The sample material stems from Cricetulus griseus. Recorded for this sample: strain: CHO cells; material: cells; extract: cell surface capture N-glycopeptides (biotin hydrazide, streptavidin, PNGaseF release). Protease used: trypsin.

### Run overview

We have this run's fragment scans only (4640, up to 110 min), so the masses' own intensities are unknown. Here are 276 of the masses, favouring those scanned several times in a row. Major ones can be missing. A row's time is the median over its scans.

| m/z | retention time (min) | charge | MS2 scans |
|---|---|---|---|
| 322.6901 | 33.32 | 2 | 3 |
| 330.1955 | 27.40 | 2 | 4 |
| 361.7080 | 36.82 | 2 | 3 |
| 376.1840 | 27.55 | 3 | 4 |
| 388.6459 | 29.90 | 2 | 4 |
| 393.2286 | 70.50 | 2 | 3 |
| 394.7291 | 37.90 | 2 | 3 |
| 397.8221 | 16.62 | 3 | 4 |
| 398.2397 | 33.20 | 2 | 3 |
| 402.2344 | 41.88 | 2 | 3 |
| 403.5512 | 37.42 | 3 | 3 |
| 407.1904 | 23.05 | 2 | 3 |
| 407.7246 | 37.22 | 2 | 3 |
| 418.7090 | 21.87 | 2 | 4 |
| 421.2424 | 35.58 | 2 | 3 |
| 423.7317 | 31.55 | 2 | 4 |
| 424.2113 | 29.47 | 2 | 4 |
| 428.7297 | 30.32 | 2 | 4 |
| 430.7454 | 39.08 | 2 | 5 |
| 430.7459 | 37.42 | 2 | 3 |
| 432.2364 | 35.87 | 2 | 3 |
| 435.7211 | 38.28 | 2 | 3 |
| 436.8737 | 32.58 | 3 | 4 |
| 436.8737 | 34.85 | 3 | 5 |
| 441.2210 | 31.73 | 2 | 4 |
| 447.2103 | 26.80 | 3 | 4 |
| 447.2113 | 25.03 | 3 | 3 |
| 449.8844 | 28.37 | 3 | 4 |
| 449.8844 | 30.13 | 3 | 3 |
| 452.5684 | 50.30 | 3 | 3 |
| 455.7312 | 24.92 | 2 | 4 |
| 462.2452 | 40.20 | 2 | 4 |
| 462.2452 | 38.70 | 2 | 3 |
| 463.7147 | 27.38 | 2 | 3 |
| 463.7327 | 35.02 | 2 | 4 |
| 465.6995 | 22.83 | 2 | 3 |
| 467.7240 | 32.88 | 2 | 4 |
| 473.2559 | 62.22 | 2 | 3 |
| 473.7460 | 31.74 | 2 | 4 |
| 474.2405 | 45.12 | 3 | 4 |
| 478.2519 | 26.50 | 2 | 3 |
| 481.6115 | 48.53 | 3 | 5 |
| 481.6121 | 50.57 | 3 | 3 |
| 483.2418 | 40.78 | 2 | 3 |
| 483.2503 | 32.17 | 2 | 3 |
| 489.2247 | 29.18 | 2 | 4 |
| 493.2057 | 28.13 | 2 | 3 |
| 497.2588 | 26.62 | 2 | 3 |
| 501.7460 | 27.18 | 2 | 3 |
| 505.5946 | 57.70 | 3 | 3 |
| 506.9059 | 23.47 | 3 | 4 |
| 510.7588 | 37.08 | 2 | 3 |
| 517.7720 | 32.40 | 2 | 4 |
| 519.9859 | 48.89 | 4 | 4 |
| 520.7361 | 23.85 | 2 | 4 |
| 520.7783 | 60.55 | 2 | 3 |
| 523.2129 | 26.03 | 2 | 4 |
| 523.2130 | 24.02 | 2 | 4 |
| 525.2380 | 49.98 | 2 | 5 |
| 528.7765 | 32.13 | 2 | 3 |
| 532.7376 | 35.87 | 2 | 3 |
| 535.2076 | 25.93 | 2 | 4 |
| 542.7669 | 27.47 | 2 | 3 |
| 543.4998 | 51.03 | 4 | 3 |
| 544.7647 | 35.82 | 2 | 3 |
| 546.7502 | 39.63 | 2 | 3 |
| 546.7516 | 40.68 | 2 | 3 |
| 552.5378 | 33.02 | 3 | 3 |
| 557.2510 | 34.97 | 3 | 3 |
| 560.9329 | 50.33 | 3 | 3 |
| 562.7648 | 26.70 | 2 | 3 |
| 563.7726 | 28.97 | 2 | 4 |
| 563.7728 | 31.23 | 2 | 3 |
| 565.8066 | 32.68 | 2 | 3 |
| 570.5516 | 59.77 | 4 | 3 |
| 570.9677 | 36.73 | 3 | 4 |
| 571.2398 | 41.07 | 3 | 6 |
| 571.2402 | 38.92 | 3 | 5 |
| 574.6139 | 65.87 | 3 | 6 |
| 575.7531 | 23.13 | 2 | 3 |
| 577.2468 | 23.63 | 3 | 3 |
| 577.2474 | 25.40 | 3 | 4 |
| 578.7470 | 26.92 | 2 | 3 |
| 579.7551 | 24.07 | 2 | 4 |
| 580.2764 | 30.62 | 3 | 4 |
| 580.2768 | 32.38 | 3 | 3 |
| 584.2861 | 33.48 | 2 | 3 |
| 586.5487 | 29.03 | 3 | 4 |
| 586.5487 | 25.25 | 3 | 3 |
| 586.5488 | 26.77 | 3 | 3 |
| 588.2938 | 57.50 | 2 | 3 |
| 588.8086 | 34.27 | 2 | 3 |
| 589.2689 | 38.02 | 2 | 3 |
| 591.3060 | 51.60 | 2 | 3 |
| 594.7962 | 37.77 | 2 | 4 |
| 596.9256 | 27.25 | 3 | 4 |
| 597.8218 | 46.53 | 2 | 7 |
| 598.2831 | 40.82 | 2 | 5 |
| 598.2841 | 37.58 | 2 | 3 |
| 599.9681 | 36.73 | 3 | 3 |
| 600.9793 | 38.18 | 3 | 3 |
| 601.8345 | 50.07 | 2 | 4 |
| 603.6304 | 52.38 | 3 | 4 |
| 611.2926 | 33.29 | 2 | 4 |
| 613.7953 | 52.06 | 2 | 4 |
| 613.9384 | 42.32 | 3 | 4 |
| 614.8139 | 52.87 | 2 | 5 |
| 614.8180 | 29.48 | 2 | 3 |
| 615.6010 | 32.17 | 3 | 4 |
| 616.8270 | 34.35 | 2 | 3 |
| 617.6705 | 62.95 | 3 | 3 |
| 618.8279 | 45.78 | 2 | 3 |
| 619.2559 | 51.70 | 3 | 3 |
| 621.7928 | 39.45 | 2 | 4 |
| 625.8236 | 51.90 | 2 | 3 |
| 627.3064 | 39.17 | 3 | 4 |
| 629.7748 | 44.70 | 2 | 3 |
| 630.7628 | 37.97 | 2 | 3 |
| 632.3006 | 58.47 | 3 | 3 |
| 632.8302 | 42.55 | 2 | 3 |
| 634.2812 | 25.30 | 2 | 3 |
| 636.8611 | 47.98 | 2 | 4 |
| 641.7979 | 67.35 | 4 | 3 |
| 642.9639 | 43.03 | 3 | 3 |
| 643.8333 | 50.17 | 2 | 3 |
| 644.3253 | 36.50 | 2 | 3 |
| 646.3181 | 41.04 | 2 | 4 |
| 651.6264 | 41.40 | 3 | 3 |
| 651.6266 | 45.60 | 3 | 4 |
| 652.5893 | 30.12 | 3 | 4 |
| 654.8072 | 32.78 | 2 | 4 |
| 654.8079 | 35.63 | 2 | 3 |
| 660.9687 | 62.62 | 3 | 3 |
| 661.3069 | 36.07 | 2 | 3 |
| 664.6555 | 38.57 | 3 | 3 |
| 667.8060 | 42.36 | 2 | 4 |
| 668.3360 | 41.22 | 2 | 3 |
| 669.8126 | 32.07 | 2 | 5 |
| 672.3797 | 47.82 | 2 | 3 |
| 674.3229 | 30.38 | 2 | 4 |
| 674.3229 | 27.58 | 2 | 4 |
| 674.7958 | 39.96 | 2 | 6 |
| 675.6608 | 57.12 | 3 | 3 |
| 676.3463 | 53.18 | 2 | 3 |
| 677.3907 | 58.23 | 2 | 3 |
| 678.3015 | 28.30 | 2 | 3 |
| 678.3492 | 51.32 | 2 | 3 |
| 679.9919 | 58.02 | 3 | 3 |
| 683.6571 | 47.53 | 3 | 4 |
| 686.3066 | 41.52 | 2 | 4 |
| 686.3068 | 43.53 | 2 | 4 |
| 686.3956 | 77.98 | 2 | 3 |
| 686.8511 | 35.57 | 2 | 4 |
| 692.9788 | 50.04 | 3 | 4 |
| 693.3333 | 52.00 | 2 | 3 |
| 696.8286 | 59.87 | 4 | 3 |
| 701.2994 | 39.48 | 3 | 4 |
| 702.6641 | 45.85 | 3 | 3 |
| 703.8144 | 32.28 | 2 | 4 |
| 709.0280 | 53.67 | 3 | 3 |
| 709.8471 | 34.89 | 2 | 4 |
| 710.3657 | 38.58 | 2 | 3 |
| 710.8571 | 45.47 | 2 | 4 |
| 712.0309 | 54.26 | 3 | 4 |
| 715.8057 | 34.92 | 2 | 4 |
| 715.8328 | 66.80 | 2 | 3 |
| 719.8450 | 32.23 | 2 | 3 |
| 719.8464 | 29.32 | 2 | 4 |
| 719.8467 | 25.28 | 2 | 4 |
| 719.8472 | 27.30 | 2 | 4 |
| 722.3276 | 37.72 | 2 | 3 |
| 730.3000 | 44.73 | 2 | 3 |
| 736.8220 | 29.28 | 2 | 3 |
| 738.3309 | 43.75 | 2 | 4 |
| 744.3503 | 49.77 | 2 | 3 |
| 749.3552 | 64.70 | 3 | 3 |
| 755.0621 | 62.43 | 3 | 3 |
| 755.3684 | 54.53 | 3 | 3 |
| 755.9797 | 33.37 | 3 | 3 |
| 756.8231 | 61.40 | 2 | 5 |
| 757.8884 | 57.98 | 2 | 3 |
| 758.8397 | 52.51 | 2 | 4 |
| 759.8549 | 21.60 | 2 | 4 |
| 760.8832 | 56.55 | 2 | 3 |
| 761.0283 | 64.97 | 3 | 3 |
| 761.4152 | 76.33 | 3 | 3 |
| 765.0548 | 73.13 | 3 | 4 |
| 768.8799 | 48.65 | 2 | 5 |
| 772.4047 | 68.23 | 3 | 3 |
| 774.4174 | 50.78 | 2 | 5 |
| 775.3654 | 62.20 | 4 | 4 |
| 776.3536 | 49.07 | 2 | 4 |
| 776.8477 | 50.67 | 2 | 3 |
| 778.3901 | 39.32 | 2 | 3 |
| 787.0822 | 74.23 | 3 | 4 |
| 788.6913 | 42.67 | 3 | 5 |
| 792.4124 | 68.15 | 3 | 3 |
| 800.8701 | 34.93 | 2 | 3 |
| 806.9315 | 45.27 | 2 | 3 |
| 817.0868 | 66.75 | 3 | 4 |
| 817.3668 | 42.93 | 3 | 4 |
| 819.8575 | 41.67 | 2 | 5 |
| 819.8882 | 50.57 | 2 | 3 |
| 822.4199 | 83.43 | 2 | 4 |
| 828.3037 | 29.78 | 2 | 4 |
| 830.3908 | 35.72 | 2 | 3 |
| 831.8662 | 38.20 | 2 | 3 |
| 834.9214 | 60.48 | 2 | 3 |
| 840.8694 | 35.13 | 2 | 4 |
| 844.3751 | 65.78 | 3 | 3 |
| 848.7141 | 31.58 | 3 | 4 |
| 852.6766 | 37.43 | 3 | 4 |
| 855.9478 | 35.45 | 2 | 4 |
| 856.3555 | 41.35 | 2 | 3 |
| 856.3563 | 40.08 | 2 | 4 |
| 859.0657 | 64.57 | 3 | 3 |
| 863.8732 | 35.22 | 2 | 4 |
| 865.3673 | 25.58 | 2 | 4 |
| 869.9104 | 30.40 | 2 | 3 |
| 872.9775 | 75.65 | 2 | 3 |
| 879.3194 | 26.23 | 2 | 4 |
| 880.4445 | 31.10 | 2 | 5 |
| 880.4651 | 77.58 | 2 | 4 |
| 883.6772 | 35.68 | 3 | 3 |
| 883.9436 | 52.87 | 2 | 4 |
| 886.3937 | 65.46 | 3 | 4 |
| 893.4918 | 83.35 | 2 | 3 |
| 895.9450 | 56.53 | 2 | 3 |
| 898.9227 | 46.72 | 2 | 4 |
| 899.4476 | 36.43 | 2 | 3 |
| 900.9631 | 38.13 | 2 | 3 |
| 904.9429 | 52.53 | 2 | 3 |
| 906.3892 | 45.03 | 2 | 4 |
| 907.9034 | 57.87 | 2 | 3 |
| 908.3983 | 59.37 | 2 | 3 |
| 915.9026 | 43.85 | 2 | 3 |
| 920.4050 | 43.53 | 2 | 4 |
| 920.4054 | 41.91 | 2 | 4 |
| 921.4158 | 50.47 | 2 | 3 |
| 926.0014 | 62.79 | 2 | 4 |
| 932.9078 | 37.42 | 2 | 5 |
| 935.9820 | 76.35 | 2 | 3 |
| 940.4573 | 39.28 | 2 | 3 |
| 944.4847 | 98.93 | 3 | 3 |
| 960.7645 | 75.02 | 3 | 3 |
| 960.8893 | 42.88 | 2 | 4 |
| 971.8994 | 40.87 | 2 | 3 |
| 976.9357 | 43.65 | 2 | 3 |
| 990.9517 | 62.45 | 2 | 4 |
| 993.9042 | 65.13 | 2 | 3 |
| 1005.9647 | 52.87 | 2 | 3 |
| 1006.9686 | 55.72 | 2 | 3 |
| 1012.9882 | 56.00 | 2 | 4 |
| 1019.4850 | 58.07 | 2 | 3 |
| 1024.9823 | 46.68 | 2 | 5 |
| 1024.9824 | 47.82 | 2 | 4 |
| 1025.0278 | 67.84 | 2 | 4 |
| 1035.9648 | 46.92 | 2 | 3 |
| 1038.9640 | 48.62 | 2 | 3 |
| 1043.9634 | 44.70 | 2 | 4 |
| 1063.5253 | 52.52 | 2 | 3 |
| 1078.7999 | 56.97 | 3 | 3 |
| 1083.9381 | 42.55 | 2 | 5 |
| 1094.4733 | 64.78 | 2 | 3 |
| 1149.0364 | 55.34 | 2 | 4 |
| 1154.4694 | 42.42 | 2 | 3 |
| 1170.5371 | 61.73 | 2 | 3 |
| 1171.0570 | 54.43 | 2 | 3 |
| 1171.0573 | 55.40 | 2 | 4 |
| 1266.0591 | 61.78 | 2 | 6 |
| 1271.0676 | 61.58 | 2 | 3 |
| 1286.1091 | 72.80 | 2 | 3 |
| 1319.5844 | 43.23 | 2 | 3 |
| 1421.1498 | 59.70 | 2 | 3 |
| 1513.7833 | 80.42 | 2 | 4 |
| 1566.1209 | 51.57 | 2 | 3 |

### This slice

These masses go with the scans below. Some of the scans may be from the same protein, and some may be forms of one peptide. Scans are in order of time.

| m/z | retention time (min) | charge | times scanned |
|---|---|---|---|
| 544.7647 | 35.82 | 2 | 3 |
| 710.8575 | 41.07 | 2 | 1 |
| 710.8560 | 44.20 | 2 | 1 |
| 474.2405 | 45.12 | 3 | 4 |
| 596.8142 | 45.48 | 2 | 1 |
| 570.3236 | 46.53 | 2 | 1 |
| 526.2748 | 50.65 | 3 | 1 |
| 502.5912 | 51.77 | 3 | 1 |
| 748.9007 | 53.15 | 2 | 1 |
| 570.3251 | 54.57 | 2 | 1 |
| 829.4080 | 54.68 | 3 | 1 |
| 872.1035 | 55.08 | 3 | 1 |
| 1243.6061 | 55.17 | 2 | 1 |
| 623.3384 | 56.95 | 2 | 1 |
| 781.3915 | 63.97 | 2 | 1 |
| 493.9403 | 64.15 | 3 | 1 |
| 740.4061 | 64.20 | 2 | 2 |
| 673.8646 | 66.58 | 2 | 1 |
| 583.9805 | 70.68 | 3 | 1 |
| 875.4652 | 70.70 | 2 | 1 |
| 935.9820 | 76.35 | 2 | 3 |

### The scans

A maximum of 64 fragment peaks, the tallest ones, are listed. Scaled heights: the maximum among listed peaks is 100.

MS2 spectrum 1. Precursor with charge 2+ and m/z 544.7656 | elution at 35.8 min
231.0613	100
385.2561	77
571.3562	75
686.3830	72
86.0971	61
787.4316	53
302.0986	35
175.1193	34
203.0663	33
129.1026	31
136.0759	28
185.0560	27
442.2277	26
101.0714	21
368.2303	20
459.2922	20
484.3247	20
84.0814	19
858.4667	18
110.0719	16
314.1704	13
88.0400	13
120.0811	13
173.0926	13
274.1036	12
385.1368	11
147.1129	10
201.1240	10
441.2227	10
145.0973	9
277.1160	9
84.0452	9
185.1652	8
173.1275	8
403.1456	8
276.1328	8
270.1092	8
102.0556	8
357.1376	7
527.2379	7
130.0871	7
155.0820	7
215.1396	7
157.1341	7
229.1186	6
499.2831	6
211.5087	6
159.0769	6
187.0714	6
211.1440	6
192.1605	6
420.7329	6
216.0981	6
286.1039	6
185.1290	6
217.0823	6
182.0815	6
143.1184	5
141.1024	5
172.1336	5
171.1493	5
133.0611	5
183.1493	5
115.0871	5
Candidate: DN(+0.98)ATDSVPLR
Reliability: firm
Source protein: Prolow-density lipoprotein receptor-related protein 1 (Lrp1, A0A8C2LX46)
Annotated peaks:
ion	m/z
y1	175.1193
y3	385.2561
y4	484.3247
y5	571.3562
y6	686.3830
y7	787.4316
y8	858.4667
b2	231.0613
b3	302.0986
b4	403.1456
y3-NH3	368.2303
y8-H2O^2	420.7329
b4-H2O	385.1368
a1	88.0400
a2	203.0663
a3	274.1036
internal-AT-CO	145.0973
internal-AT-H2O	155.0820
internal-N(+0.98)A-CO	159.0769
internal-AT	173.0926
internal-PL-CO	183.1493
internal-N(+0.98)A	187.0714
internal-PL	211.1440
internal-TD	217.0823
immonium L/I	86.0971

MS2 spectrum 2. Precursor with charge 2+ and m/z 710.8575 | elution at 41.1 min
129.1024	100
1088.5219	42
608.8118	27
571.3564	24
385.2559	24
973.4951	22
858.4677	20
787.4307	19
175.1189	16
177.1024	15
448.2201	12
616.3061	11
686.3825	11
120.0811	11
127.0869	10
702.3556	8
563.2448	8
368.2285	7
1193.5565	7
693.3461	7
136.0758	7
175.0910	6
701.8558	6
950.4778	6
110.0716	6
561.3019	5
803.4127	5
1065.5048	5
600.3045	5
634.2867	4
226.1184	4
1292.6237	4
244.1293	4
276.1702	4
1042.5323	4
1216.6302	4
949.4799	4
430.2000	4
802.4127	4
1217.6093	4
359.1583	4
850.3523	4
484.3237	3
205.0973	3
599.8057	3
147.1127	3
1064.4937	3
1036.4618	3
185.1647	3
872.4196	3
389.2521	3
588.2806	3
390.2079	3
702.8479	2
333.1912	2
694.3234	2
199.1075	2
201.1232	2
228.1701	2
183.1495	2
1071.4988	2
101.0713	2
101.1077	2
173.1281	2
Relative to scan 1, this peptide measures about 332.18 Da heavier. Shared peaks include that scan's y1, y3, y4, y5, y6, y7 and y8. Moved by the same mass: that scan's b2 to 563.2448 (b5 here), b3 to 634.2867 (b6 here).
Candidate: GFKDN(+0.98)ATDSVPLR
Reliability: firm
Source protein: Prolow-density lipoprotein receptor-related protein 1 (Lrp1, A0A8C2LX46)
Annotated peaks:
ion	m/z
y1	175.1189
y3	385.2559
y4	484.3237
y5	571.3564
y6	686.3825
y7	787.4307
y8	858.4677
y9	973.4951
y10	1088.5219
y11^2	608.8118
b2	205.0973
b3	333.1912
b4	448.2201
b5	563.2448
b6	634.2867
b8	850.3523
b10	1036.4618
y3-NH3	368.2285
y10-NH3	1071.4988
y11-H2O^2	599.8057
y11-NH3^2	600.3045
a2	177.1024
precursor-H2O^2	701.8558
internal-KD	244.1293
internal-FK	276.1702
internal-KDN(+0.98)	359.1583
immonium K	101.1077
immonium F	120.0811
precursor-H2O^2+i	702.3556

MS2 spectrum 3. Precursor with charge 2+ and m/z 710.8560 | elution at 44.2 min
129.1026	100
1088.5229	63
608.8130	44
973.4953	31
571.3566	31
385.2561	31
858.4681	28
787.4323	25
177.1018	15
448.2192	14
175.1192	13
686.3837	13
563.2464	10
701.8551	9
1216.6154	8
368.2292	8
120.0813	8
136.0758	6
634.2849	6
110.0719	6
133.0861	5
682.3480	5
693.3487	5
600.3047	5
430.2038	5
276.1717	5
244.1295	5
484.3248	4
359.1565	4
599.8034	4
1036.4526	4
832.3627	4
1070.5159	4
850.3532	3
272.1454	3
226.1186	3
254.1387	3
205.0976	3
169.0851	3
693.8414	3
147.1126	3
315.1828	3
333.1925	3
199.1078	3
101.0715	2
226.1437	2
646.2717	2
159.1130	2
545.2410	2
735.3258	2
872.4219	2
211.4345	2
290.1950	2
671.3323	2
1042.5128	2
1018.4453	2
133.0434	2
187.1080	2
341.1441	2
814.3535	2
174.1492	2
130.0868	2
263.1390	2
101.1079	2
Same precursor as scan 2, but 3 min later. The peaks in common include scan 2's y4, y5, y6, y7, y8, y9, y10 and y11^2.
Candidate: GFKDN(+0.98)ATDSVPLR
Reliability: firm
Source protein: Prolow-density lipoprotein receptor-related protein 1 (Lrp1, A0A8C2LX46)
Annotated peaks:
ion	m/z
y1	175.1192
y3	385.2561
y4	484.3248
y5	571.3566
y6	686.3837
y7	787.4323
y8	858.4681
y9	973.4953
y10	1088.5229
y11	1216.6154
y11^2	608.8130
y12^2	682.3480
b2	205.0976
b3	333.1925
b4	448.2192
b5	563.2464
b6	634.2849
b7	735.3258
b8	850.3532
b10	1036.4526
y3-NH3	368.2292
y10-H2O	1070.5159
y11-H2O^2	599.8034
y11-NH3^2	600.3047
b3-H2O	315.1828
b5-H2O	545.2410
b10-H2O	1018.4453
a2	177.1018
precursor-H2O^2	701.8551
internal-SV-CO	159.1130
internal-SV	187.1080
internal-KD	244.1295
internal-FK	276.1717
internal-KDN(+0.98)	359.1565
immonium K	101.1079
immonium F	120.0813

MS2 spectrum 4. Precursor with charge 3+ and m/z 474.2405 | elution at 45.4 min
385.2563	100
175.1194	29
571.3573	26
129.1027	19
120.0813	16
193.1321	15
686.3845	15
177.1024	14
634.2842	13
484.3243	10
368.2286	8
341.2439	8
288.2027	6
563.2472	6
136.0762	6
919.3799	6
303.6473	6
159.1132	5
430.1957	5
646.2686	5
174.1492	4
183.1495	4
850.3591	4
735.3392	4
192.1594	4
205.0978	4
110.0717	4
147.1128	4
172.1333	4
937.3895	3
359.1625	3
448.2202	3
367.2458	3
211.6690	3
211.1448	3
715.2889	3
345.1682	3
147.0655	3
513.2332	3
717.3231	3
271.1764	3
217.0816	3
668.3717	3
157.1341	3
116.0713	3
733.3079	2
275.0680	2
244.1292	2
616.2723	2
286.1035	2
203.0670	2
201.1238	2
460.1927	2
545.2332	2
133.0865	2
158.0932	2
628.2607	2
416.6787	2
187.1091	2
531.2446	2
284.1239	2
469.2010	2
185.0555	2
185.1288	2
The same neutral mass as scan 2, at another charge, but 4 min later. Shared peaks include that scan's b5, b6, b8, y1, y3, y4, y5 and y6.
Candidate: GFKDN(+0.98)ATDSVPLR
Reliability: firm
Source protein: Prolow-density lipoprotein receptor-related protein 1 (Lrp1, A0A8C2LX46)
Annotated peaks:
ion	m/z
y1	175.1194
y2	288.2027
y3	385.2563
y3^2	193.1321
y4	484.3243
y5	571.3573
y6	686.3845
b2	205.0978
b4	448.2202
b5	563.2472
b6	634.2842
b7	735.3392
b8	850.3591
b9	937.3895
b9^2	469.2010
y1-NH3	158.0932
y2-NH3	271.1764
y3-H2O	367.2458
y3-NH3	368.2286
y6-H2O	668.3717
b5-H2O	545.2332
b6-H2O	616.2723
b7-H2O	717.3231
b7-H2O^2	359.1625
b8-H2O^2	416.6787
b9-H2O	919.3799
b9-H2O^2	460.1927
a2	177.1024
internal-SV-CO	159.1132
internal-PL-CO	183.1495
internal-DS-H2O	185.0555
internal-SV	187.1091
internal-DS	203.0670
internal-PL	211.1448
internal-TD	217.0816
internal-KD	244.1292
internal-KDN(+0.98)A	430.1957
immonium F	120.0813

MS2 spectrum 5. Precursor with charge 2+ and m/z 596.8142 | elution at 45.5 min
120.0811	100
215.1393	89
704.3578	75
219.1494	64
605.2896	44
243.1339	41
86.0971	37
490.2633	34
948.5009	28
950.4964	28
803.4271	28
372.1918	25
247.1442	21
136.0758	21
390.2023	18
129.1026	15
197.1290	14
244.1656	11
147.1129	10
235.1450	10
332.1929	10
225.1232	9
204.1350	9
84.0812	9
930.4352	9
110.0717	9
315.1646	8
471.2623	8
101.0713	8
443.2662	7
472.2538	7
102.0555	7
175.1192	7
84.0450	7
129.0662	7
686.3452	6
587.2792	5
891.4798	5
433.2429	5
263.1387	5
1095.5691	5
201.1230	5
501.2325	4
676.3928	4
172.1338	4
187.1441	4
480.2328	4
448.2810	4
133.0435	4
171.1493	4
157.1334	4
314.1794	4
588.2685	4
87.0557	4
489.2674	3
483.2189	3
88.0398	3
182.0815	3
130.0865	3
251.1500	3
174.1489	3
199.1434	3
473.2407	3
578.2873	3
Candidate: EIFVVN(+0.98)GTQGK
Reliability: firm
Source protein: Myelin protein zero-like 1 (Mpzl1, A0A8C2MPQ7)
Annotated peaks:
ion	m/z
y1	147.1129
y2	204.1350
y3	332.1929
y4	433.2429
y5	490.2633
y6	605.2896
y7	704.3578
y8	803.4271
y9	950.4964
b2	243.1339
b3	390.2023
b4	489.2674
y1-H2O	129.1026
y1-NH3	130.0865
y3-NH3	315.1646
y5-H2O	472.2538
y5-NH3	473.2407
y6-H2O	587.2792
y6-NH3	588.2685
b2-H2O	225.1232
b3-H2O	372.1918
b4-H2O	471.2623
b6-NH3	686.3452
a1	102.0555
a2	215.1393
internal-VV-CO	171.1493
internal-VV	199.1434
internal-FV-CO	219.1494
internal-FV	247.1442
immonium E-H2O	84.0450
immonium K-NH3	84.0812
immonium L/I	86.0971
immonium Q	101.0713
immonium F	120.0811

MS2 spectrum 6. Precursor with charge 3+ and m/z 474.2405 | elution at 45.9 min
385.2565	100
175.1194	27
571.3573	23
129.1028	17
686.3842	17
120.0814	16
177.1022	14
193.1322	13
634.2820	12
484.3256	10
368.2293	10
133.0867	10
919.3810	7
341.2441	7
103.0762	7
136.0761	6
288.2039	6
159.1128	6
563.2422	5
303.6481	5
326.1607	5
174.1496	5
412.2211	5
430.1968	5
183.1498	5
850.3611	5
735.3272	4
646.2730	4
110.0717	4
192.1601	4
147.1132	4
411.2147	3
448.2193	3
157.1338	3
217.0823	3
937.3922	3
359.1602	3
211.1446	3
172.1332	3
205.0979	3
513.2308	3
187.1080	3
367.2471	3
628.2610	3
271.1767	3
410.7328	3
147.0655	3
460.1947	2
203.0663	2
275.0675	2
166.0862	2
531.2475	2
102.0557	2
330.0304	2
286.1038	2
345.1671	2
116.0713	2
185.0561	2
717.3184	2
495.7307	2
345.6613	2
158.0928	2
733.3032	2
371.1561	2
The same precursor as scan 4. Shared peaks include that scan's b9, y1, y2, y3, y3^2, y4, y5 and y6.
Candidate: GFKDN(+0.98)ATDSVPLR
Reliability: firm
Source protein: Prolow-density lipoprotein receptor-related protein 1 (Lrp1, A0A8C2LX46)
Annotated peaks:
ion	m/z
y1	175.1194
y2	288.2039
y3	385.2565
y3^2	193.1322
y4	484.3256
y5	571.3573
y6	686.3842
b2	205.0979
b4	448.2193
b5	563.2422
b6	634.2820
b7	735.3272
b8	850.3611
b9	937.3922
y1-NH3	158.0928
y2-NH3	271.1767
y3-H2O	367.2471
y3-NH3	368.2293
b7-H2O	717.3184
b9-H2O	919.3810
b9-H2O^2	460.1947
a2	177.1022
internal-SV-CO	159.1128
internal-PL-CO	183.1498
internal-DS-H2O	185.0561
internal-SV	187.1080
internal-DS	203.0663
internal-PL	211.1446
internal-TD	217.0823
internal-KDN(+0.98)A	430.1968
immonium F	120.0814

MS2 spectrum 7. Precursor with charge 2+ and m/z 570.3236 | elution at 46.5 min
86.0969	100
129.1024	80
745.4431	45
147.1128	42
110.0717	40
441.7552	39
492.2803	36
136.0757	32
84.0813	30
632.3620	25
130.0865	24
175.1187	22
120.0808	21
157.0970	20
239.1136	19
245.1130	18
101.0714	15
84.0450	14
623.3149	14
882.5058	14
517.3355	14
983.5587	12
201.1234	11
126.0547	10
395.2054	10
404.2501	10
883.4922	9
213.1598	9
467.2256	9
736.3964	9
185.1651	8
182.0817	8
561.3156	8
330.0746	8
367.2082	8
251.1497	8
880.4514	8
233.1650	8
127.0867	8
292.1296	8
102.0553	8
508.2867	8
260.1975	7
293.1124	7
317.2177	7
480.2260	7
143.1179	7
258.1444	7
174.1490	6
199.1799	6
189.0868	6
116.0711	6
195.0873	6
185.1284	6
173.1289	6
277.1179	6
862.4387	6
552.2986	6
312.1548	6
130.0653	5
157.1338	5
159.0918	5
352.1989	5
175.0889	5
Candidate: GVTHLN(+0.98)ISGLK
Reliability: firm
Source protein: Prolow-density lipoprotein receptor-related protein 1 (Lrp1, A0A8C2LX46)
Annotated peaks:
ion	m/z
y1	147.1128
y2	260.1975
y3	317.2177
y4	404.2501
y5	517.3355
y6	632.3620
y7	745.4431
y8	882.5058
y8^2	441.7552
y9	983.5587
y9^2	492.2803
b2	157.0970
b3	258.1444
b4	395.2054
b5	508.2867
b6	623.3149
b7	736.3964
b9	880.4514
y1-NH3	130.0865
b9-H2O	862.4387
a2	129.1024
a4	367.2082
precursor-H2O^2	561.3156
internal-VT-CO	173.1289
internal-VT	201.1234
internal-TH	239.1136
internal-HL	251.1497
internal-THL	352.1989
internal-THLN(+0.98)	467.2256
immonium K-NH3	84.0813
immonium L/I	86.0969
immonium H	110.0717

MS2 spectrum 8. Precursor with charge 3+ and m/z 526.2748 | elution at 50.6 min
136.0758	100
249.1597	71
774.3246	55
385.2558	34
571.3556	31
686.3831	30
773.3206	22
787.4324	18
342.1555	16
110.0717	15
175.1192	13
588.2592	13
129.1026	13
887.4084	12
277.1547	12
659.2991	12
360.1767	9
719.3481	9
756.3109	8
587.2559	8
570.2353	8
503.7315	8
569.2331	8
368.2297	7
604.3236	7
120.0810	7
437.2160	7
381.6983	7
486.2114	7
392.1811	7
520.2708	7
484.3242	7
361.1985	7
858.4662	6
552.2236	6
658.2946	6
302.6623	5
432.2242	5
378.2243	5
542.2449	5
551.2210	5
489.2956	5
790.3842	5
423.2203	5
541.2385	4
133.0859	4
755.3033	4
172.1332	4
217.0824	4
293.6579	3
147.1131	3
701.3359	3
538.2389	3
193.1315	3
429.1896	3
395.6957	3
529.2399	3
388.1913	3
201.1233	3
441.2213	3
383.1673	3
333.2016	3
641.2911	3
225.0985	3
Against scan 2, this peptide measures about 156.10 Da heavier. Recurring here: scan 2's y1, y3, y4, y5, y6, y7 and y8. Moved by the same mass: that scan's b2 to 361.1985 (b3 here), b3 to 489.2956 (b4 here), b4 to 604.3236 (b5 here), b5 to 719.3481 (b6 here), b6 to 790.3842 (b7 here).
Candidate: RGFKDN(+0.98)ATDSVPLR
Reliability: firm
Source protein: Prolow-density lipoprotein receptor-related protein 1 (Lrp1, A0A8C2LX46)
Annotated peaks:
ion	m/z
y1	175.1192
y3	385.2558
y3^2	193.1315
y4	484.3242
y5	571.3556
y6	686.3831
y7	787.4324
y8	858.4662
b3	361.1985
b4	489.2956
b5	604.3236
b5^2	302.6623
b6	719.3481
b6^2	360.1767
b7	790.3842
b7^2	395.6957
b9^2	503.7315
y3-NH3	368.2297
b5-H2O^2	293.6579
b6-H2O	701.3359
b8-H2O^2	437.2160
b10-H2O^2	538.2389
a3	333.2016
precursor-H2O^3	520.2708
immonium F	120.0810

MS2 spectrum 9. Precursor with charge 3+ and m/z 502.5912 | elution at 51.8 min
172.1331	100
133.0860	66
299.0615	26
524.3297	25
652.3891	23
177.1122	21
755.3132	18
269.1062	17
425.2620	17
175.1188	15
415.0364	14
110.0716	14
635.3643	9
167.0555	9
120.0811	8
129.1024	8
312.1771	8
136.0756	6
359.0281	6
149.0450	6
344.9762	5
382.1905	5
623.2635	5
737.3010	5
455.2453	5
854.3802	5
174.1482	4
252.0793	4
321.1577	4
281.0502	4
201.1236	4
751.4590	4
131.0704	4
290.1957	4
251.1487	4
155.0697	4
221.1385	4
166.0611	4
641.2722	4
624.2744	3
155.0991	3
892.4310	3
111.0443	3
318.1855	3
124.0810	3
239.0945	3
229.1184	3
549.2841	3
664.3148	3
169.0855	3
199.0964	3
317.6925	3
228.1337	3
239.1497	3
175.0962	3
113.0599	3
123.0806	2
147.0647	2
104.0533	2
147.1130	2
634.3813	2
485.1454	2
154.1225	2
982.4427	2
Candidate: MHLN(+0.98)GSNVQVLHR
Reliability: good
Source protein: Prolow-density lipoprotein receptor-related protein 1 (Lrp1, A0A8C2LX46)
Annotated peaks:
ion	m/z
y1	175.1188
y2	312.1771
y3	425.2620
y4	524.3297
y5	652.3891
y6	751.4590
b2	269.1062
b3	382.1905
b6	641.2722
b7	755.3132
b8	854.3802
b9	982.4427
y5-NH3	635.3643
y5-NH3^2	318.1855
b6-H2O	623.2635
b7-H2O	737.3010
immonium M	104.0533
immonium H	110.0716

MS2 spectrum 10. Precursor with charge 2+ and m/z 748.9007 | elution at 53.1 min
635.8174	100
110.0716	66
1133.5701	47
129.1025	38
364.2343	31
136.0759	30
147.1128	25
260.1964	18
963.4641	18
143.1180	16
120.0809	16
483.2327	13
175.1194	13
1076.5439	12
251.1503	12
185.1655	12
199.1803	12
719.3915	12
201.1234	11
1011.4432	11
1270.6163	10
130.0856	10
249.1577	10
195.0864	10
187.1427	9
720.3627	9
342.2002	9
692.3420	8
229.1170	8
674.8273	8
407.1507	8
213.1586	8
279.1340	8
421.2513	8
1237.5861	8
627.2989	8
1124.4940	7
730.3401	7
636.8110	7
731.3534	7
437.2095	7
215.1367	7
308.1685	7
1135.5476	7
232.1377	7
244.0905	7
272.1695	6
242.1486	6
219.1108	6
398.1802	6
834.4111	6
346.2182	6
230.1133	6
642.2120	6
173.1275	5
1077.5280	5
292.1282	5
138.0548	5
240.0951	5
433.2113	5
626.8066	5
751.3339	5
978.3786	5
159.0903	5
Candidate: ILHGLEN(+0.98)TTQELK
Reliability: good
Source protein: Laminin subunit alpha-2 (LOC100771923, A0A8C2QH71)
Annotated peaks:
ion	m/z
y1	147.1128
y2	260.1964
y6	719.3915
y7	834.4111
y8	963.4641
y9	1076.5439
y10	1133.5701
y11	1270.6163
y11^2	635.8174
b3	364.2343
b4	421.2513
b11	1237.5861
y1-H2O	129.1025
y1-NH3	130.0856
y11-H2O^2	626.8066
y11-NH3^2	627.2989
b3-H2O	346.2182
a2	199.1803
internal-HG	195.0864
internal-TQ	230.1133
internal-LH	251.1503
internal-LHG	308.1685
immonium H	110.0716

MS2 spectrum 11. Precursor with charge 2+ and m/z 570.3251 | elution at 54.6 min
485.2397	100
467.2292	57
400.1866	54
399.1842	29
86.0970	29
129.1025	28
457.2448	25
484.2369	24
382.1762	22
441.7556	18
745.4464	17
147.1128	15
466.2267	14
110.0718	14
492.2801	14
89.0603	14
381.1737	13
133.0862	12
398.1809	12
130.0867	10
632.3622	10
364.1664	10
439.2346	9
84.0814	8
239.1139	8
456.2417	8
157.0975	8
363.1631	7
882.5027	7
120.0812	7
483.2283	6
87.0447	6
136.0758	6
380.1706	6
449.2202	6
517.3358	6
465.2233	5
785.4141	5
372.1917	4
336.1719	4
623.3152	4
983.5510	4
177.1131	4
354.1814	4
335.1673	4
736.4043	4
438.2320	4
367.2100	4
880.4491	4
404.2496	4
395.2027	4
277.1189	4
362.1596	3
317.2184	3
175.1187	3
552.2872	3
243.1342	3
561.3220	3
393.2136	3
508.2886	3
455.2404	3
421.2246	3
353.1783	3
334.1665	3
The same precursor as scan 7, but 8 min later. Recurring here: that scan's y4, y5, y6, y7, y8, y8^2, y9 and y9^2.
Candidate: GVTHLN(+0.98)ISGLK
Reliability: firm
Source protein: Prolow-density lipoprotein receptor-related protein 1 (Lrp1, A0A8C2LX46)
Annotated peaks:
ion	m/z
y1	147.1128
y3	317.2184
y4	404.2496
y5	517.3358
y6	632.3622
y7	745.4464
y8	882.5027
y8^2	441.7556
y9	983.5510
y9^2	492.2801
b2	157.0975
b4	395.2027
b5	508.2886
b6	623.3152
b7	736.4043
b9	880.4491
y1-NH3	130.0867
a2	129.1025
a4	367.2100
precursor-H2O^2	561.3220
immonium K-NH3	84.0814
immonium L/I	86.0970
immonium H	110.0718

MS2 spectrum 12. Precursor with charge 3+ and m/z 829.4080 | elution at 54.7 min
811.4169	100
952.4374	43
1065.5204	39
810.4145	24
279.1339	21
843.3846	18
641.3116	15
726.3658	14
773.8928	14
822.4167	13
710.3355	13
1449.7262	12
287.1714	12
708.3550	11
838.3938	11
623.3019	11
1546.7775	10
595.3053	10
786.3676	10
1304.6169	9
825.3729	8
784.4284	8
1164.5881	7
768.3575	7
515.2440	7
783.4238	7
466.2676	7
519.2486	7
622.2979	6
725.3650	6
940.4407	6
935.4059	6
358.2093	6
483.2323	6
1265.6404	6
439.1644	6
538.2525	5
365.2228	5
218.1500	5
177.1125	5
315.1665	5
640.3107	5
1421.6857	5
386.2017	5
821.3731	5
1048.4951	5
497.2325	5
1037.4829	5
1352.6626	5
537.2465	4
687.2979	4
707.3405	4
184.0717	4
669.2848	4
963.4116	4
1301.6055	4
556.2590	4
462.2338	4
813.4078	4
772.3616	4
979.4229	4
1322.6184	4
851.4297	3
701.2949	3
Candidate: GSGIAEGDVGPPPSTVINQN(+0.98)ETFAK
Reliability: firm
Source protein: Inter-alpha-trypsin inhibitor heavy chain H5 isoform X2 (Itih5, A0A8C2LCJ3)
Annotated peaks:
ion	m/z
y2	218.1500
y3	365.2228
y4	466.2676
y5	595.3053
y6	710.3355
y7	838.3938
y8	952.4374
y9	1065.5204
y10	1164.5881
y11	1265.6404
y12	1352.6626
y13	1449.7262
y13^2	725.3650
y14	1546.7775
y14^2	773.8928
y15^2	822.4167
b4	315.1665
b5	386.2017
b6	515.2440
b8	687.2979
b9	786.3676
b10	843.3846
b11	940.4407
b12	1037.4829
b15	1322.6184
b16	1421.6857
y7-NH3	821.3731
y8-NH3	935.4059
y9-NH3	1048.4951
y15-H2O^2	813.4078
b3-H2O	184.0717
b6-H2O	497.2325
b8-H2O	669.2848
b9-H2O	768.3575
b10-H2O	825.3729
b15-H2O	1304.6169
a4	287.1714
a5	358.2093

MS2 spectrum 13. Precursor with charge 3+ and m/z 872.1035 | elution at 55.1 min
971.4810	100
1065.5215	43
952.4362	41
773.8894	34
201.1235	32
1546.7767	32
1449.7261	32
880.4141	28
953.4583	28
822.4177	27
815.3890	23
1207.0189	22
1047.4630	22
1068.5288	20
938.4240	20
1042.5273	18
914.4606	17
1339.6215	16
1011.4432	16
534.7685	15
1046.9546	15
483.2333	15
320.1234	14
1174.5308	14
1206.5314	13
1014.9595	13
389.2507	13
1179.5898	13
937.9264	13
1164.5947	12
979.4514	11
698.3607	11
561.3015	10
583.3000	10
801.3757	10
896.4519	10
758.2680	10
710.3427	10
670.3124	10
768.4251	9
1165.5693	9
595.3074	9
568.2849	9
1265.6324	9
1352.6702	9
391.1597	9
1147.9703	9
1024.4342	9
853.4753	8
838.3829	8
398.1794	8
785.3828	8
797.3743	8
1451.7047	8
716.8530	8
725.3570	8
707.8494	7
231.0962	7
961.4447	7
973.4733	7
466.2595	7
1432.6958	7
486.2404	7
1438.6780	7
Against scan 12, the neutral mass is about 128.09 Da heavier. Shared peaks include scan 12's y10, y11, y12, y13, y13^2, y14, y14^2 and y15^2. Shifted by that mass: scan 12's b8 to 815.3890 (b9 here), b9 to 914.4606 (b10 here), b10 to 971.4810 (b11 here), b11 to 1068.5288 (b12 here), b12 to 1165.5693 (b13 here).
Candidate: KGSGIAEGDVGPPPSTVINQN(+0.98)ETFAK
Reliability: good
Source protein: Inter-alpha-trypsin inhibitor heavy chain H5 isoform X2 (Itih5, A0A8C2LCJ3)
Annotated peaks:
ion	m/z
y4	466.2595
y5	595.3074
y6	710.3427
y7	838.3829
y8	952.4362
y9	1065.5215
y10	1164.5947
y11	1265.6324
y12	1352.6702
y13	1449.7261
y13^2	725.3570
y14	1546.7767
y14^2	773.8894
y15^2	822.4177
b9	815.3890
b10	914.4606
b11	971.4810
b11^2	486.2404
b12	1068.5288
b12^2	534.7685
b13	1165.5693
b13^2	583.3000
y2-NH3	201.1235
b9-H2O	797.3743
b10-H2O	896.4519
b11-H2O	953.4583
b16-H2O	1432.6958
b16-H2O^2	716.8530
internal-ET	231.0962

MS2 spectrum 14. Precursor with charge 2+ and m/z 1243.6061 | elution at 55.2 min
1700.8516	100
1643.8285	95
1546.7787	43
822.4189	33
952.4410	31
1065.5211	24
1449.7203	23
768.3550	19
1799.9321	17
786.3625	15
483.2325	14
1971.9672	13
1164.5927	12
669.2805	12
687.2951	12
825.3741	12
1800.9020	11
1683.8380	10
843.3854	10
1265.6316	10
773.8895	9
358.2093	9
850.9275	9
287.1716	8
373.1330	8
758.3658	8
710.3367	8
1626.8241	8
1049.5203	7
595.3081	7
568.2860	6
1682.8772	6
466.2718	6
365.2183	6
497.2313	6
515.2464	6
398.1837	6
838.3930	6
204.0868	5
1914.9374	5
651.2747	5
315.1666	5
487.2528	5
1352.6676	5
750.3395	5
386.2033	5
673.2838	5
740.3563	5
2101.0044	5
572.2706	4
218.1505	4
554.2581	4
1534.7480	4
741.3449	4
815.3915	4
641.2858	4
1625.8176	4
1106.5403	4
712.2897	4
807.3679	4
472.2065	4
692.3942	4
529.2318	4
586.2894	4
The same neutral mass as scan 12, in a different charge state and at about the same time. The peaks in common include scan 12's y9, y10, y11, y12, y13, y14, y14^2 and y15^2.
Candidate: GSGIAEGDVGPPPSTVINQN(+0.98)ETFAK
Reliability: firm
Source protein: Inter-alpha-trypsin inhibitor heavy chain H5 isoform X2 (Itih5, A0A8C2LCJ3)
Annotated peaks:
ion	m/z
y2	218.1505
y3	365.2183
y4	466.2718
y5	595.3081
y6	710.3367
y7	838.3930
y8	952.4410
y9	1065.5211
y10	1164.5927
y11	1265.6316
y12	1352.6676
y13	1449.7203
y14	1546.7787
y14^2	773.8895
y15	1643.8285
y15^2	822.4189
y16	1700.8516
y16^2	850.9275
y17	1799.9321
y18	1914.9374
y19	1971.9672
y20	2101.0044
b4	315.1666
b5	386.2033
b6	515.2464
b7	572.2706
b8	687.2951
b9	786.3625
b10	843.3854
y15-H2O	1625.8176
y16-NH3	1683.8380
b6-H2O	497.2313
b7-H2O	554.2581
b8-H2O	669.2805
b9-H2O	768.3550
b10-H2O	825.3741
a4	287.1716
a5	358.2093
a6	487.2528
a9	758.3658
a10	815.3915
internal-QN(+0.98)E	373.1330
y15-H2O+i	1626.8241

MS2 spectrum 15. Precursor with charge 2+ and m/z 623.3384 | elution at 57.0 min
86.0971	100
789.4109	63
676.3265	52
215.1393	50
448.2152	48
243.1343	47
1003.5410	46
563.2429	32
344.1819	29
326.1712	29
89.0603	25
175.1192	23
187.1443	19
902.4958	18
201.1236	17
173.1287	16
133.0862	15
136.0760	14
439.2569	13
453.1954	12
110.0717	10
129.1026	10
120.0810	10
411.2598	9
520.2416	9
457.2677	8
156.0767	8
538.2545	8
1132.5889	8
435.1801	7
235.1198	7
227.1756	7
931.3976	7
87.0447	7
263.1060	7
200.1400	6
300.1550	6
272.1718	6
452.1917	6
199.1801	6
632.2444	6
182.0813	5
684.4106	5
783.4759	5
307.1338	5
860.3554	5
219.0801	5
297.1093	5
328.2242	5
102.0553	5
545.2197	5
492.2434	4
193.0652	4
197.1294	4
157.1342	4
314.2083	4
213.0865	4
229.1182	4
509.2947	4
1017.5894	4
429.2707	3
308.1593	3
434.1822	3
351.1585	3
Candidate: IETILLN(+0.98)GTDR
Reliability: firm
Source protein: Prolow-density lipoprotein receptor-related protein 1 (Lrp1, A0A8C2LX46)
Annotated peaks:
ion	m/z
y1	175.1192
y4	448.2152
y5	563.2429
y6	676.3265
y7	789.4109
y8	902.4958
y9	1003.5410
y10	1132.5889
b2	243.1343
b3	344.1819
b4	457.2677
b3-H2O	326.1712
b4-H2O	439.2569
a2	215.1393
a4	429.2707
internal-IL-CO	199.1801
internal-LN(+0.98)-CO	201.1236
internal-IL	227.1756
internal-LN(+0.98)	229.1182
internal-TIL	328.2242
immonium L/I	86.0971
immonium E	102.0553

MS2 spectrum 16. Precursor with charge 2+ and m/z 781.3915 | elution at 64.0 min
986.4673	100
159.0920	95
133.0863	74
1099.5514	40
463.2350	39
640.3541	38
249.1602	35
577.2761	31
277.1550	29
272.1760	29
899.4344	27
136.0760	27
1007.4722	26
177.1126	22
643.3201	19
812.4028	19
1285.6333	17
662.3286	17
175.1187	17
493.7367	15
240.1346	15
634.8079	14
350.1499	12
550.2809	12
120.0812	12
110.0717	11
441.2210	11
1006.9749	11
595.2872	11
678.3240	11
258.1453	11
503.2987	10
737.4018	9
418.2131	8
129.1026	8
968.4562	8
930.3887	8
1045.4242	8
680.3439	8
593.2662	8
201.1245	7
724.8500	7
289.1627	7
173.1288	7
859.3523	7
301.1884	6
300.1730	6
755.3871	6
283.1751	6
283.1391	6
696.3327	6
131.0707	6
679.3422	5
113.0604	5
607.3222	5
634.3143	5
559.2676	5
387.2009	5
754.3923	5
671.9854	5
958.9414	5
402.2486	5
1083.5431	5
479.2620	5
Candidate: LYWISSGN(+0.98)HTINR
Reliability: firm
Source protein: Prolow-density lipoprotein receptor-related protein 1 (Lrp1, A0A8C2LX46)
Annotated peaks:
ion	m/z
y1	175.1187
y2	289.1627
y3	402.2486
y4	503.2987
y5	640.3541
y6	755.3871
y7	812.4028
y8	899.4344
y9	986.4673
y9^2	493.7367
y10	1099.5514
y10^2	550.2809
y11	1285.6333
y11^2	643.3201
y12^2	724.8500
b2	277.1550
b3	463.2350
y9-H2O	968.4562
y11-H2O^2	634.3143
y11-NH3^2	634.8079
a2	249.1602
internal-IS-CO	173.1288
internal-IS	201.1245
internal-WI-CO	272.1760
internal-WI	300.1730
internal-YW	350.1499
internal-WIS	387.2009
immonium H	110.0717
immonium Y	136.0760
immonium W	159.0920

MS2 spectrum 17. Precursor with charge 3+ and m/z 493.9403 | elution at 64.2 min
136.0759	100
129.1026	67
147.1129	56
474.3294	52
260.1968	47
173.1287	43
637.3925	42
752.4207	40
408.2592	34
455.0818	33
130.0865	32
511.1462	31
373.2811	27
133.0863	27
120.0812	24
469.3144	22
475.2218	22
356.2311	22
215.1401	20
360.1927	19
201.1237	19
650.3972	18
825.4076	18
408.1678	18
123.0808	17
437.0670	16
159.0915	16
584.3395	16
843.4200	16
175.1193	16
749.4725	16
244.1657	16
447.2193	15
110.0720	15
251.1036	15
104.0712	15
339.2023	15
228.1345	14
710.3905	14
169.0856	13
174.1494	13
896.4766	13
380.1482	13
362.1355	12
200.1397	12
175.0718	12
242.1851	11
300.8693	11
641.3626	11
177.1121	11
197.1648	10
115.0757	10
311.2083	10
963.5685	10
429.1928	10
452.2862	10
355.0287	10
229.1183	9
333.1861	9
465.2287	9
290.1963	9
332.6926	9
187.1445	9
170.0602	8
Candidate: KLNLDGSN(+0.98)YTLLK
Reliability: firm
Source protein: Prolow-density lipoprotein receptor-related protein 1 (Lrp1, A0A8C2LX46)
Annotated peaks:
ion	m/z
y1	147.1129
y2	260.1968
y3	373.2811
y3^2	187.1445
y4	474.3294
y5	637.3925
y6	752.4207
y8	896.4766
b2	242.1851
b3	356.2311
b4	469.3144
b5	584.3395
b6	641.3626
b8	843.4200
y1-H2O	129.1026
y1-NH3	130.0865
b3-NH3	339.2023
b4-NH3	452.2862
b7-H2O	710.3905
b8-H2O	825.4076
internal-LN-CO	200.1397
internal-LD-CO	201.1237
internal-TL	215.1401
internal-LN	228.1345
internal-LD	229.1183
internal-N(+0.98)YT-H2O	362.1355
internal-N(+0.98)YT	380.1482
immonium Y	136.0759

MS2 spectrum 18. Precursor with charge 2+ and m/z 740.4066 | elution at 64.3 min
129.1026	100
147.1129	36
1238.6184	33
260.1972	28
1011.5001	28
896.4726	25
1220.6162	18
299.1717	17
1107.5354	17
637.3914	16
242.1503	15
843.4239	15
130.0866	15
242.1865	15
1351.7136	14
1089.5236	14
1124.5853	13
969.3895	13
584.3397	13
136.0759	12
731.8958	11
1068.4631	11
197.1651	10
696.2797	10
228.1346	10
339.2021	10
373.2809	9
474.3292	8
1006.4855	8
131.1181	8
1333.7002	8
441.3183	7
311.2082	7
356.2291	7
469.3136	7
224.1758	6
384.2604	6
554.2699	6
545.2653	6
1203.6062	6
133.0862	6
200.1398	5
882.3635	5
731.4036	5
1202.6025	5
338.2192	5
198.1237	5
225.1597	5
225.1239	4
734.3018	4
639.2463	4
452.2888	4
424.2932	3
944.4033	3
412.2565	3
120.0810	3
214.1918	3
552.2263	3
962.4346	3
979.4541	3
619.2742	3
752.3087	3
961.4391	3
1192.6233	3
Same neutral mass as scan 17, at another charge and at about the same time. Recurring here: that scan's b5, b8, y1, y2, y3, y4, y5 and y8.
Candidate: KLNLDGSN(+0.98)YTLLK
Reliability: firm
Source protein: Prolow-density lipoprotein receptor-related protein 1 (Lrp1, A0A8C2LX46)
Annotated peaks:
ion	m/z
y1	147.1129
y2	260.1972
y3	373.2809
y4	474.3292
y5	637.3914
y8	896.4726
y9	1011.5001
y10	1124.5853
y11	1238.6184
y12	1351.7136
b2	242.1865
b3	356.2291
b4	469.3136
b5	584.3397
b8	843.4239
b9	1006.4855
b10	1107.5354
b10^2	554.2699
b11	1220.6162
b12	1333.7002
y1-H2O	129.1026
y1-NH3	130.0866
b2-H2O	224.1758
b2-NH3	225.1597
b3-H2O	338.2192
b3-NH3	339.2021
b4-NH3	452.2888
b10-H2O	1089.5236
b10-H2O^2	545.2653
b11-H2O	1202.6025
a2	214.1918
a4	441.3183
a11	1192.6233
precursor-H2O^2	731.4036
precursor-NH3^2	731.8958
internal-LN-CO	200.1398
internal-LN	228.1346
immonium Y	136.0759
b11-H2O+i	1203.6062

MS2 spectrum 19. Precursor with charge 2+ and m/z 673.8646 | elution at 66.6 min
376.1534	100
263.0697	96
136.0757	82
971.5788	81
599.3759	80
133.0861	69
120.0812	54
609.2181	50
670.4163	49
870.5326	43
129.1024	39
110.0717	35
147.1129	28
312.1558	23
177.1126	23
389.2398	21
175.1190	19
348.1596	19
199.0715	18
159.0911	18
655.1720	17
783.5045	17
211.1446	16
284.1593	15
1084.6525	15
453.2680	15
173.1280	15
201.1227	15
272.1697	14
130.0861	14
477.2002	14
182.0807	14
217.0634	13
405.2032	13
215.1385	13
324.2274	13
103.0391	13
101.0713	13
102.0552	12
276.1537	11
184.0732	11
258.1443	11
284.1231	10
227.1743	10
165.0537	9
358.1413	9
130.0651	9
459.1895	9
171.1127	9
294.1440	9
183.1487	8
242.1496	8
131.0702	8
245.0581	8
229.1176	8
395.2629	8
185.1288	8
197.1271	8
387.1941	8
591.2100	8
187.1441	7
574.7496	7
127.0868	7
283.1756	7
Candidate: M(+15.99)N(+0.98)ITSIAPLLEK
Reliability: firm
Source protein: N-acetylneuraminate (7)9-O-acetyltransferase (A0A8C2QCG9)
Annotated peaks:
ion	m/z
y1	147.1129
y2	276.1537
y3	389.2398
y5	599.3759
y6	670.4163
y7	783.5045
y8	870.5326
y9	971.5788
y10	1084.6525
b2	263.0697
b3	376.1534
b4	477.2002
y1-H2O	129.1024
y1-NH3	130.0861
y2-H2O	258.1443
b2-CH4SO	199.0715
b2-H2O	245.0581
b3-CH4SO	312.1558
b3-H2O	358.1413
b4-H2O	459.1895
a3	348.1596
internal-SI-CO	173.1280
internal-PL-CO	183.1487
internal-IA	185.1288
internal-IT-CO	187.1441
internal-IT-H2O	197.1271
internal-SI	201.1227
internal-PL	211.1446
internal-IT	215.1385
internal-LL	227.1743
internal-N(+0.98)I	229.1176
internal-PLL	324.2274
internal-IAPL	395.2629
internal-PLLE	453.2680
immonium E	102.0552

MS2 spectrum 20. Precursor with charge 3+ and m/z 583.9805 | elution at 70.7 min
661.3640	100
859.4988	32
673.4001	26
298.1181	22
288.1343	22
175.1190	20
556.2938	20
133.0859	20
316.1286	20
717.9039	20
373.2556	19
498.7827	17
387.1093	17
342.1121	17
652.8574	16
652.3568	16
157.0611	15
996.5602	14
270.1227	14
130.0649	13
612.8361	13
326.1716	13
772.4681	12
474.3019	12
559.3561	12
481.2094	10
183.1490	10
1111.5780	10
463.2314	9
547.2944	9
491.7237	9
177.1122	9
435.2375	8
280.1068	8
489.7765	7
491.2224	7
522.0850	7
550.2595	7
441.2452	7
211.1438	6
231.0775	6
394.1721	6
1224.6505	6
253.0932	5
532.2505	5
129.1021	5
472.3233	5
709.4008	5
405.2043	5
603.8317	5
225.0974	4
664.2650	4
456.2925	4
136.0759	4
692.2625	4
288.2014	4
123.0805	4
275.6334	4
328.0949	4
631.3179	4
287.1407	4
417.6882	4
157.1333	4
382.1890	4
Candidate: EWLPLN(+0.98)HSVNSVVVR
Reliability: firm
Source protein: Attractin (Atrn, A0A9J7G9Q6)
Annotated peaks:
ion	m/z
y1	175.1190
y3	373.2556
y4	472.3233
y5	559.3561
y6	673.4001
y7	772.4681
y8	859.4988
y9	996.5602
y9^2	498.7827
y10	1111.5780
y10^2	556.2938
y11^2	612.8361
y12^2	661.3640
y12^3	441.2452
y13^2	717.9039
b2	316.1286
y9-H2O^2	489.7765
y10-H2O^2	547.2944
y11-H2O^2	603.8317
y12-H2O^2	652.3568
y12-NH3^2	652.8574
y13-NH3^2	709.4008
b2-H2O	298.1181
a2	288.1343
internal-LP-CO	183.1490
internal-LP	211.1438
internal-HS	225.0974
internal-N(+0.98)H	253.0932
internal-PLN(+0.98)	326.1716
internal-PLN(+0.98)H	463.2314
internal-PLN(+0.98)HS	550.2595

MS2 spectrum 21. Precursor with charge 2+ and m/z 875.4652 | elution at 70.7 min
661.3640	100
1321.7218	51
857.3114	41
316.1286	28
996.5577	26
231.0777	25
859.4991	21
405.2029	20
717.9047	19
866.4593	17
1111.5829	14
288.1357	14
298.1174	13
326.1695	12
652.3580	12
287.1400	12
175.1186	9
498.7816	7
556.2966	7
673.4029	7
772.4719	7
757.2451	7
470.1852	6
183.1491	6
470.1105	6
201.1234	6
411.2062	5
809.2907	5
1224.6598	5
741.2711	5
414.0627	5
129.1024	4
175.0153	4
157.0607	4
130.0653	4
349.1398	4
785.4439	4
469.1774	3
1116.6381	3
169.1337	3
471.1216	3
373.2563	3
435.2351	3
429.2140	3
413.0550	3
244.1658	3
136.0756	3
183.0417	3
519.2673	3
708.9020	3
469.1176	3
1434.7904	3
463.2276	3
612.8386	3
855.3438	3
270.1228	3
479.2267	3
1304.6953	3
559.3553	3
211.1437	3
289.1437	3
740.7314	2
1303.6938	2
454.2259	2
Same neutral mass as scan 20, in a different charge state and at about the same time. The peaks in common include that scan's y8, y9, y9^2, y10, y10^2, y11^2, y12^2 and y13^2.
Candidate: EWLPLN(+0.98)HSVNSVVVR
Reliability: firm
Source protein: Attractin (Atrn, A0A9J7G9Q6)
Annotated peaks:
ion	m/z
y1	175.1186
y3	373.2563
y5	559.3553
y6	673.4029
y7	772.4719
y8	859.4991
y9	996.5577
y9^2	498.7816
y10	1111.5829
y10^2	556.2966
y11	1224.6598
y11^2	612.8386
y12	1321.7218
y12^2	661.3640
y13^2	717.9047
b2	316.1286
b3	429.2140
y12-NH3	1304.6953
y12-H2O^2	652.3580
y13-H2O^2	708.9020
b2-H2O	298.1174
b3-H2O	411.2062
a2	288.1357
precursor-H2O^2	866.4593
internal-LP-CO	183.1491
internal-LP	211.1437
internal-PLN(+0.98)	326.1695
internal-PLN(+0.98)H	463.2276

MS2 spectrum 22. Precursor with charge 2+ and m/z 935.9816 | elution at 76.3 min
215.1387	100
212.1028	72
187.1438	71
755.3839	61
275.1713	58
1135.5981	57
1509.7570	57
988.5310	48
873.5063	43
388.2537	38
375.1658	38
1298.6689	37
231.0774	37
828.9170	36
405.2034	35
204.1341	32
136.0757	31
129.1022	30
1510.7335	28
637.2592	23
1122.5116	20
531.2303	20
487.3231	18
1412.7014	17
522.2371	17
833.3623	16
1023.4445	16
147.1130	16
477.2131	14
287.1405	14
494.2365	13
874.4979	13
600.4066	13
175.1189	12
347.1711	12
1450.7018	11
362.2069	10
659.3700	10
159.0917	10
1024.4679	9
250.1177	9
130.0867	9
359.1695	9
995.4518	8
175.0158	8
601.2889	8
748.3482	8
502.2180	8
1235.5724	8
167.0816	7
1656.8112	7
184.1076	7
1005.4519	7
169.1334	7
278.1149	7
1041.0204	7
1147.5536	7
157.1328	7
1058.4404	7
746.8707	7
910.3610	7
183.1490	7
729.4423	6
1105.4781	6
Candidate: TLFPNYFN(+0.98)GSEIVIAGK
Reliability: firm
Source protein: Inter-alpha-trypsin inhibitor heavy chain H5 isoform X2 (Itih5, A0A8C2LCJ3)
Annotated peaks:
ion	m/z
y1	147.1130
y2	204.1341
y3	275.1713
y4	388.2537
y5	487.3231
y6	600.4066
y9	873.5063
y10	988.5310
y11	1135.5981
y12	1298.6689
y13	1412.7014
y14	1509.7570
y14^2	755.3839
y15	1656.8112
y15^2	828.9170
b2	215.1387
b3	362.2069
y1-H2O	129.1022
y1-NH3	130.0867
y14-NH3^2	746.8707
a2	187.1438
internal-PN-CO	184.1076
internal-PN	212.1028
internal-NY-CO	250.1177
internal-NY	278.1149
internal-FPN	359.1695
internal-PNY	375.1658
internal-FPNY	522.2371
internal-PNYFN(+0.98)	637.2592
immonium Y	136.0757

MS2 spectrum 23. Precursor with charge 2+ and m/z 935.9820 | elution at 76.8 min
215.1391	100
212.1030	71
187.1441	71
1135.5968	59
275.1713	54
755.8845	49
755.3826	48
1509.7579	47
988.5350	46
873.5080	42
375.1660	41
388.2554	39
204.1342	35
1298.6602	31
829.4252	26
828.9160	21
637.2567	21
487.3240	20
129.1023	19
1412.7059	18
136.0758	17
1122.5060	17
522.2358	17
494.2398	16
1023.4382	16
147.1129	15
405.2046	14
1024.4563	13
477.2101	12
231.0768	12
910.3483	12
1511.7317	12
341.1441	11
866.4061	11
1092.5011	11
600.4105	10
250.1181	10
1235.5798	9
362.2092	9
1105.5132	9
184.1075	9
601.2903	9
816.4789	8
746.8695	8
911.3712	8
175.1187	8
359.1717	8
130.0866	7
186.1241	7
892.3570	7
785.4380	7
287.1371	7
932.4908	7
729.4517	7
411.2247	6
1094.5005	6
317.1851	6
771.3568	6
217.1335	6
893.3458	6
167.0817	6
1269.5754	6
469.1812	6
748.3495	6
Same precursor as scan 22. The peaks in common include that scan's y9, y10, y11, y12, y13, y14, y14^2 and y15^2.
Candidate: TLFPNYFN(+0.98)GSEIVIAGK
Reliability: firm
Source protein: Inter-alpha-trypsin inhibitor heavy chain H5 isoform X2 (Itih5, A0A8C2LCJ3)
Annotated peaks:
ion	m/z
y1	147.1129
y2	204.1342
y3	275.1713
y4	388.2554
y5	487.3240
y6	600.4105
y7	729.4517
y8	816.4789
y9	873.5080
y10	988.5350
y11	1135.5968
y12	1298.6602
y13	1412.7059
y14	1509.7579
y14^2	755.3826
y15^2	828.9160
b2	215.1391
b3	362.2092
y1-H2O	129.1023
y1-NH3	130.0866
y2-H2O	186.1241
y14-NH3^2	746.8695
b7-NH3	866.4061
a2	187.1441
internal-PN-CO	184.1075
internal-PN	212.1030
internal-FPN	359.1717
internal-PNY	375.1660
internal-FPNY	522.2358
immonium Y	136.0758
y14^2+i	755.8845
y15^2+i	829.4252

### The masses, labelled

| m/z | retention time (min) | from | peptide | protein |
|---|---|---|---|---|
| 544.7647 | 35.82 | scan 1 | DN(+0.98)ATDSVPLR | Lrp1 |
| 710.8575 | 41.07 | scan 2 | GFKDN(+0.98)ATDSVPLR | Lrp1 |
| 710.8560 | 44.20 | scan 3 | GFKDN(+0.98)ATDSVPLR | Lrp1 |
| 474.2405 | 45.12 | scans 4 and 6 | GFKDN(+0.98)ATDSVPLR | Lrp1 |
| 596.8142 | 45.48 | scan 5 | EIFVVN(+0.98)GTQGK | Mpzl1 |
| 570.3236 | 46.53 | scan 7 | GVTHLN(+0.98)ISGLK | Lrp1 |
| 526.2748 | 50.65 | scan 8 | RGFKDN(+0.98)ATDSVPLR | Lrp1 |
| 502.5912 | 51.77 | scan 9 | MHLN(+0.98)GSNVQVLHR | Lrp1 |
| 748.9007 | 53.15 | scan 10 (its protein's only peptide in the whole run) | ILHGLEN(+0.98)TTQELK | Laminin subunit alpha-2 (A0A8C2QH71) (rests on one peptide) |
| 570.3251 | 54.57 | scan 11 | GVTHLN(+0.98)ISGLK | Lrp1 |
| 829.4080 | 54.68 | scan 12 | GSGIAEGDVGPPPSTVINQN(+0.98)ETFAK | Itih5 |
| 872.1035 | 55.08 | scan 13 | KGSGIAEGDVGPPPSTVINQN(+0.98)ETFAK | Itih5 |
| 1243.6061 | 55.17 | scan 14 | GSGIAEGDVGPPPSTVINQN(+0.98)ETFAK | Itih5 |
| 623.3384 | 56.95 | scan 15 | IETILLN(+0.98)GTDR | Lrp1 |
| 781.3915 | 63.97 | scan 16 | LYWISSGN(+0.98)HTINR | Lrp1 |
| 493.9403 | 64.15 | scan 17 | KLNLDGSN(+0.98)YTLLK | Lrp1 |
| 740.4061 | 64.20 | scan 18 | KLNLDGSN(+0.98)YTLLK | Lrp1 |
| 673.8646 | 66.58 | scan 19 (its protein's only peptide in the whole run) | M(+15.99)N(+0.98)ITSIAPLLEK | N-acetylneuraminate (7)9-O-acetyltransferase (A0A8C2QCG9) (rests on one peptide) |
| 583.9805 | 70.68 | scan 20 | EWLPLN(+0.98)HSVNSVVVR | Atrn |
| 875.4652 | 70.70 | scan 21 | EWLPLN(+0.98)HSVNSVVVR | Atrn |
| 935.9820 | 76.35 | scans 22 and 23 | TLFPNYFN(+0.98)GSEIVIAGK | Itih5 |

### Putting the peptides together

- Scans 1, 2, 3, 4, 6, 7, 8, 9, 11, 15, 16, 17 and 18: 8 peptides of Prolow-density lipoprotein receptor-related protein 1 (Lrp1, A0A8C2LX46). These scans cover residues 724-734, 1756-1768, 2122-2135, 3041-3053, 3086-3098 and 3948-3958 of its 4544 residues.
- Scans 12, 13, 14, 22 and 23: 3 peptides of Inter-alpha-trypsin inhibitor heavy chain H5 isoform X2 (Itih5, A0A8C2LCJ3). These scans cover residues 211-236 and 501-517 of its 952 residues.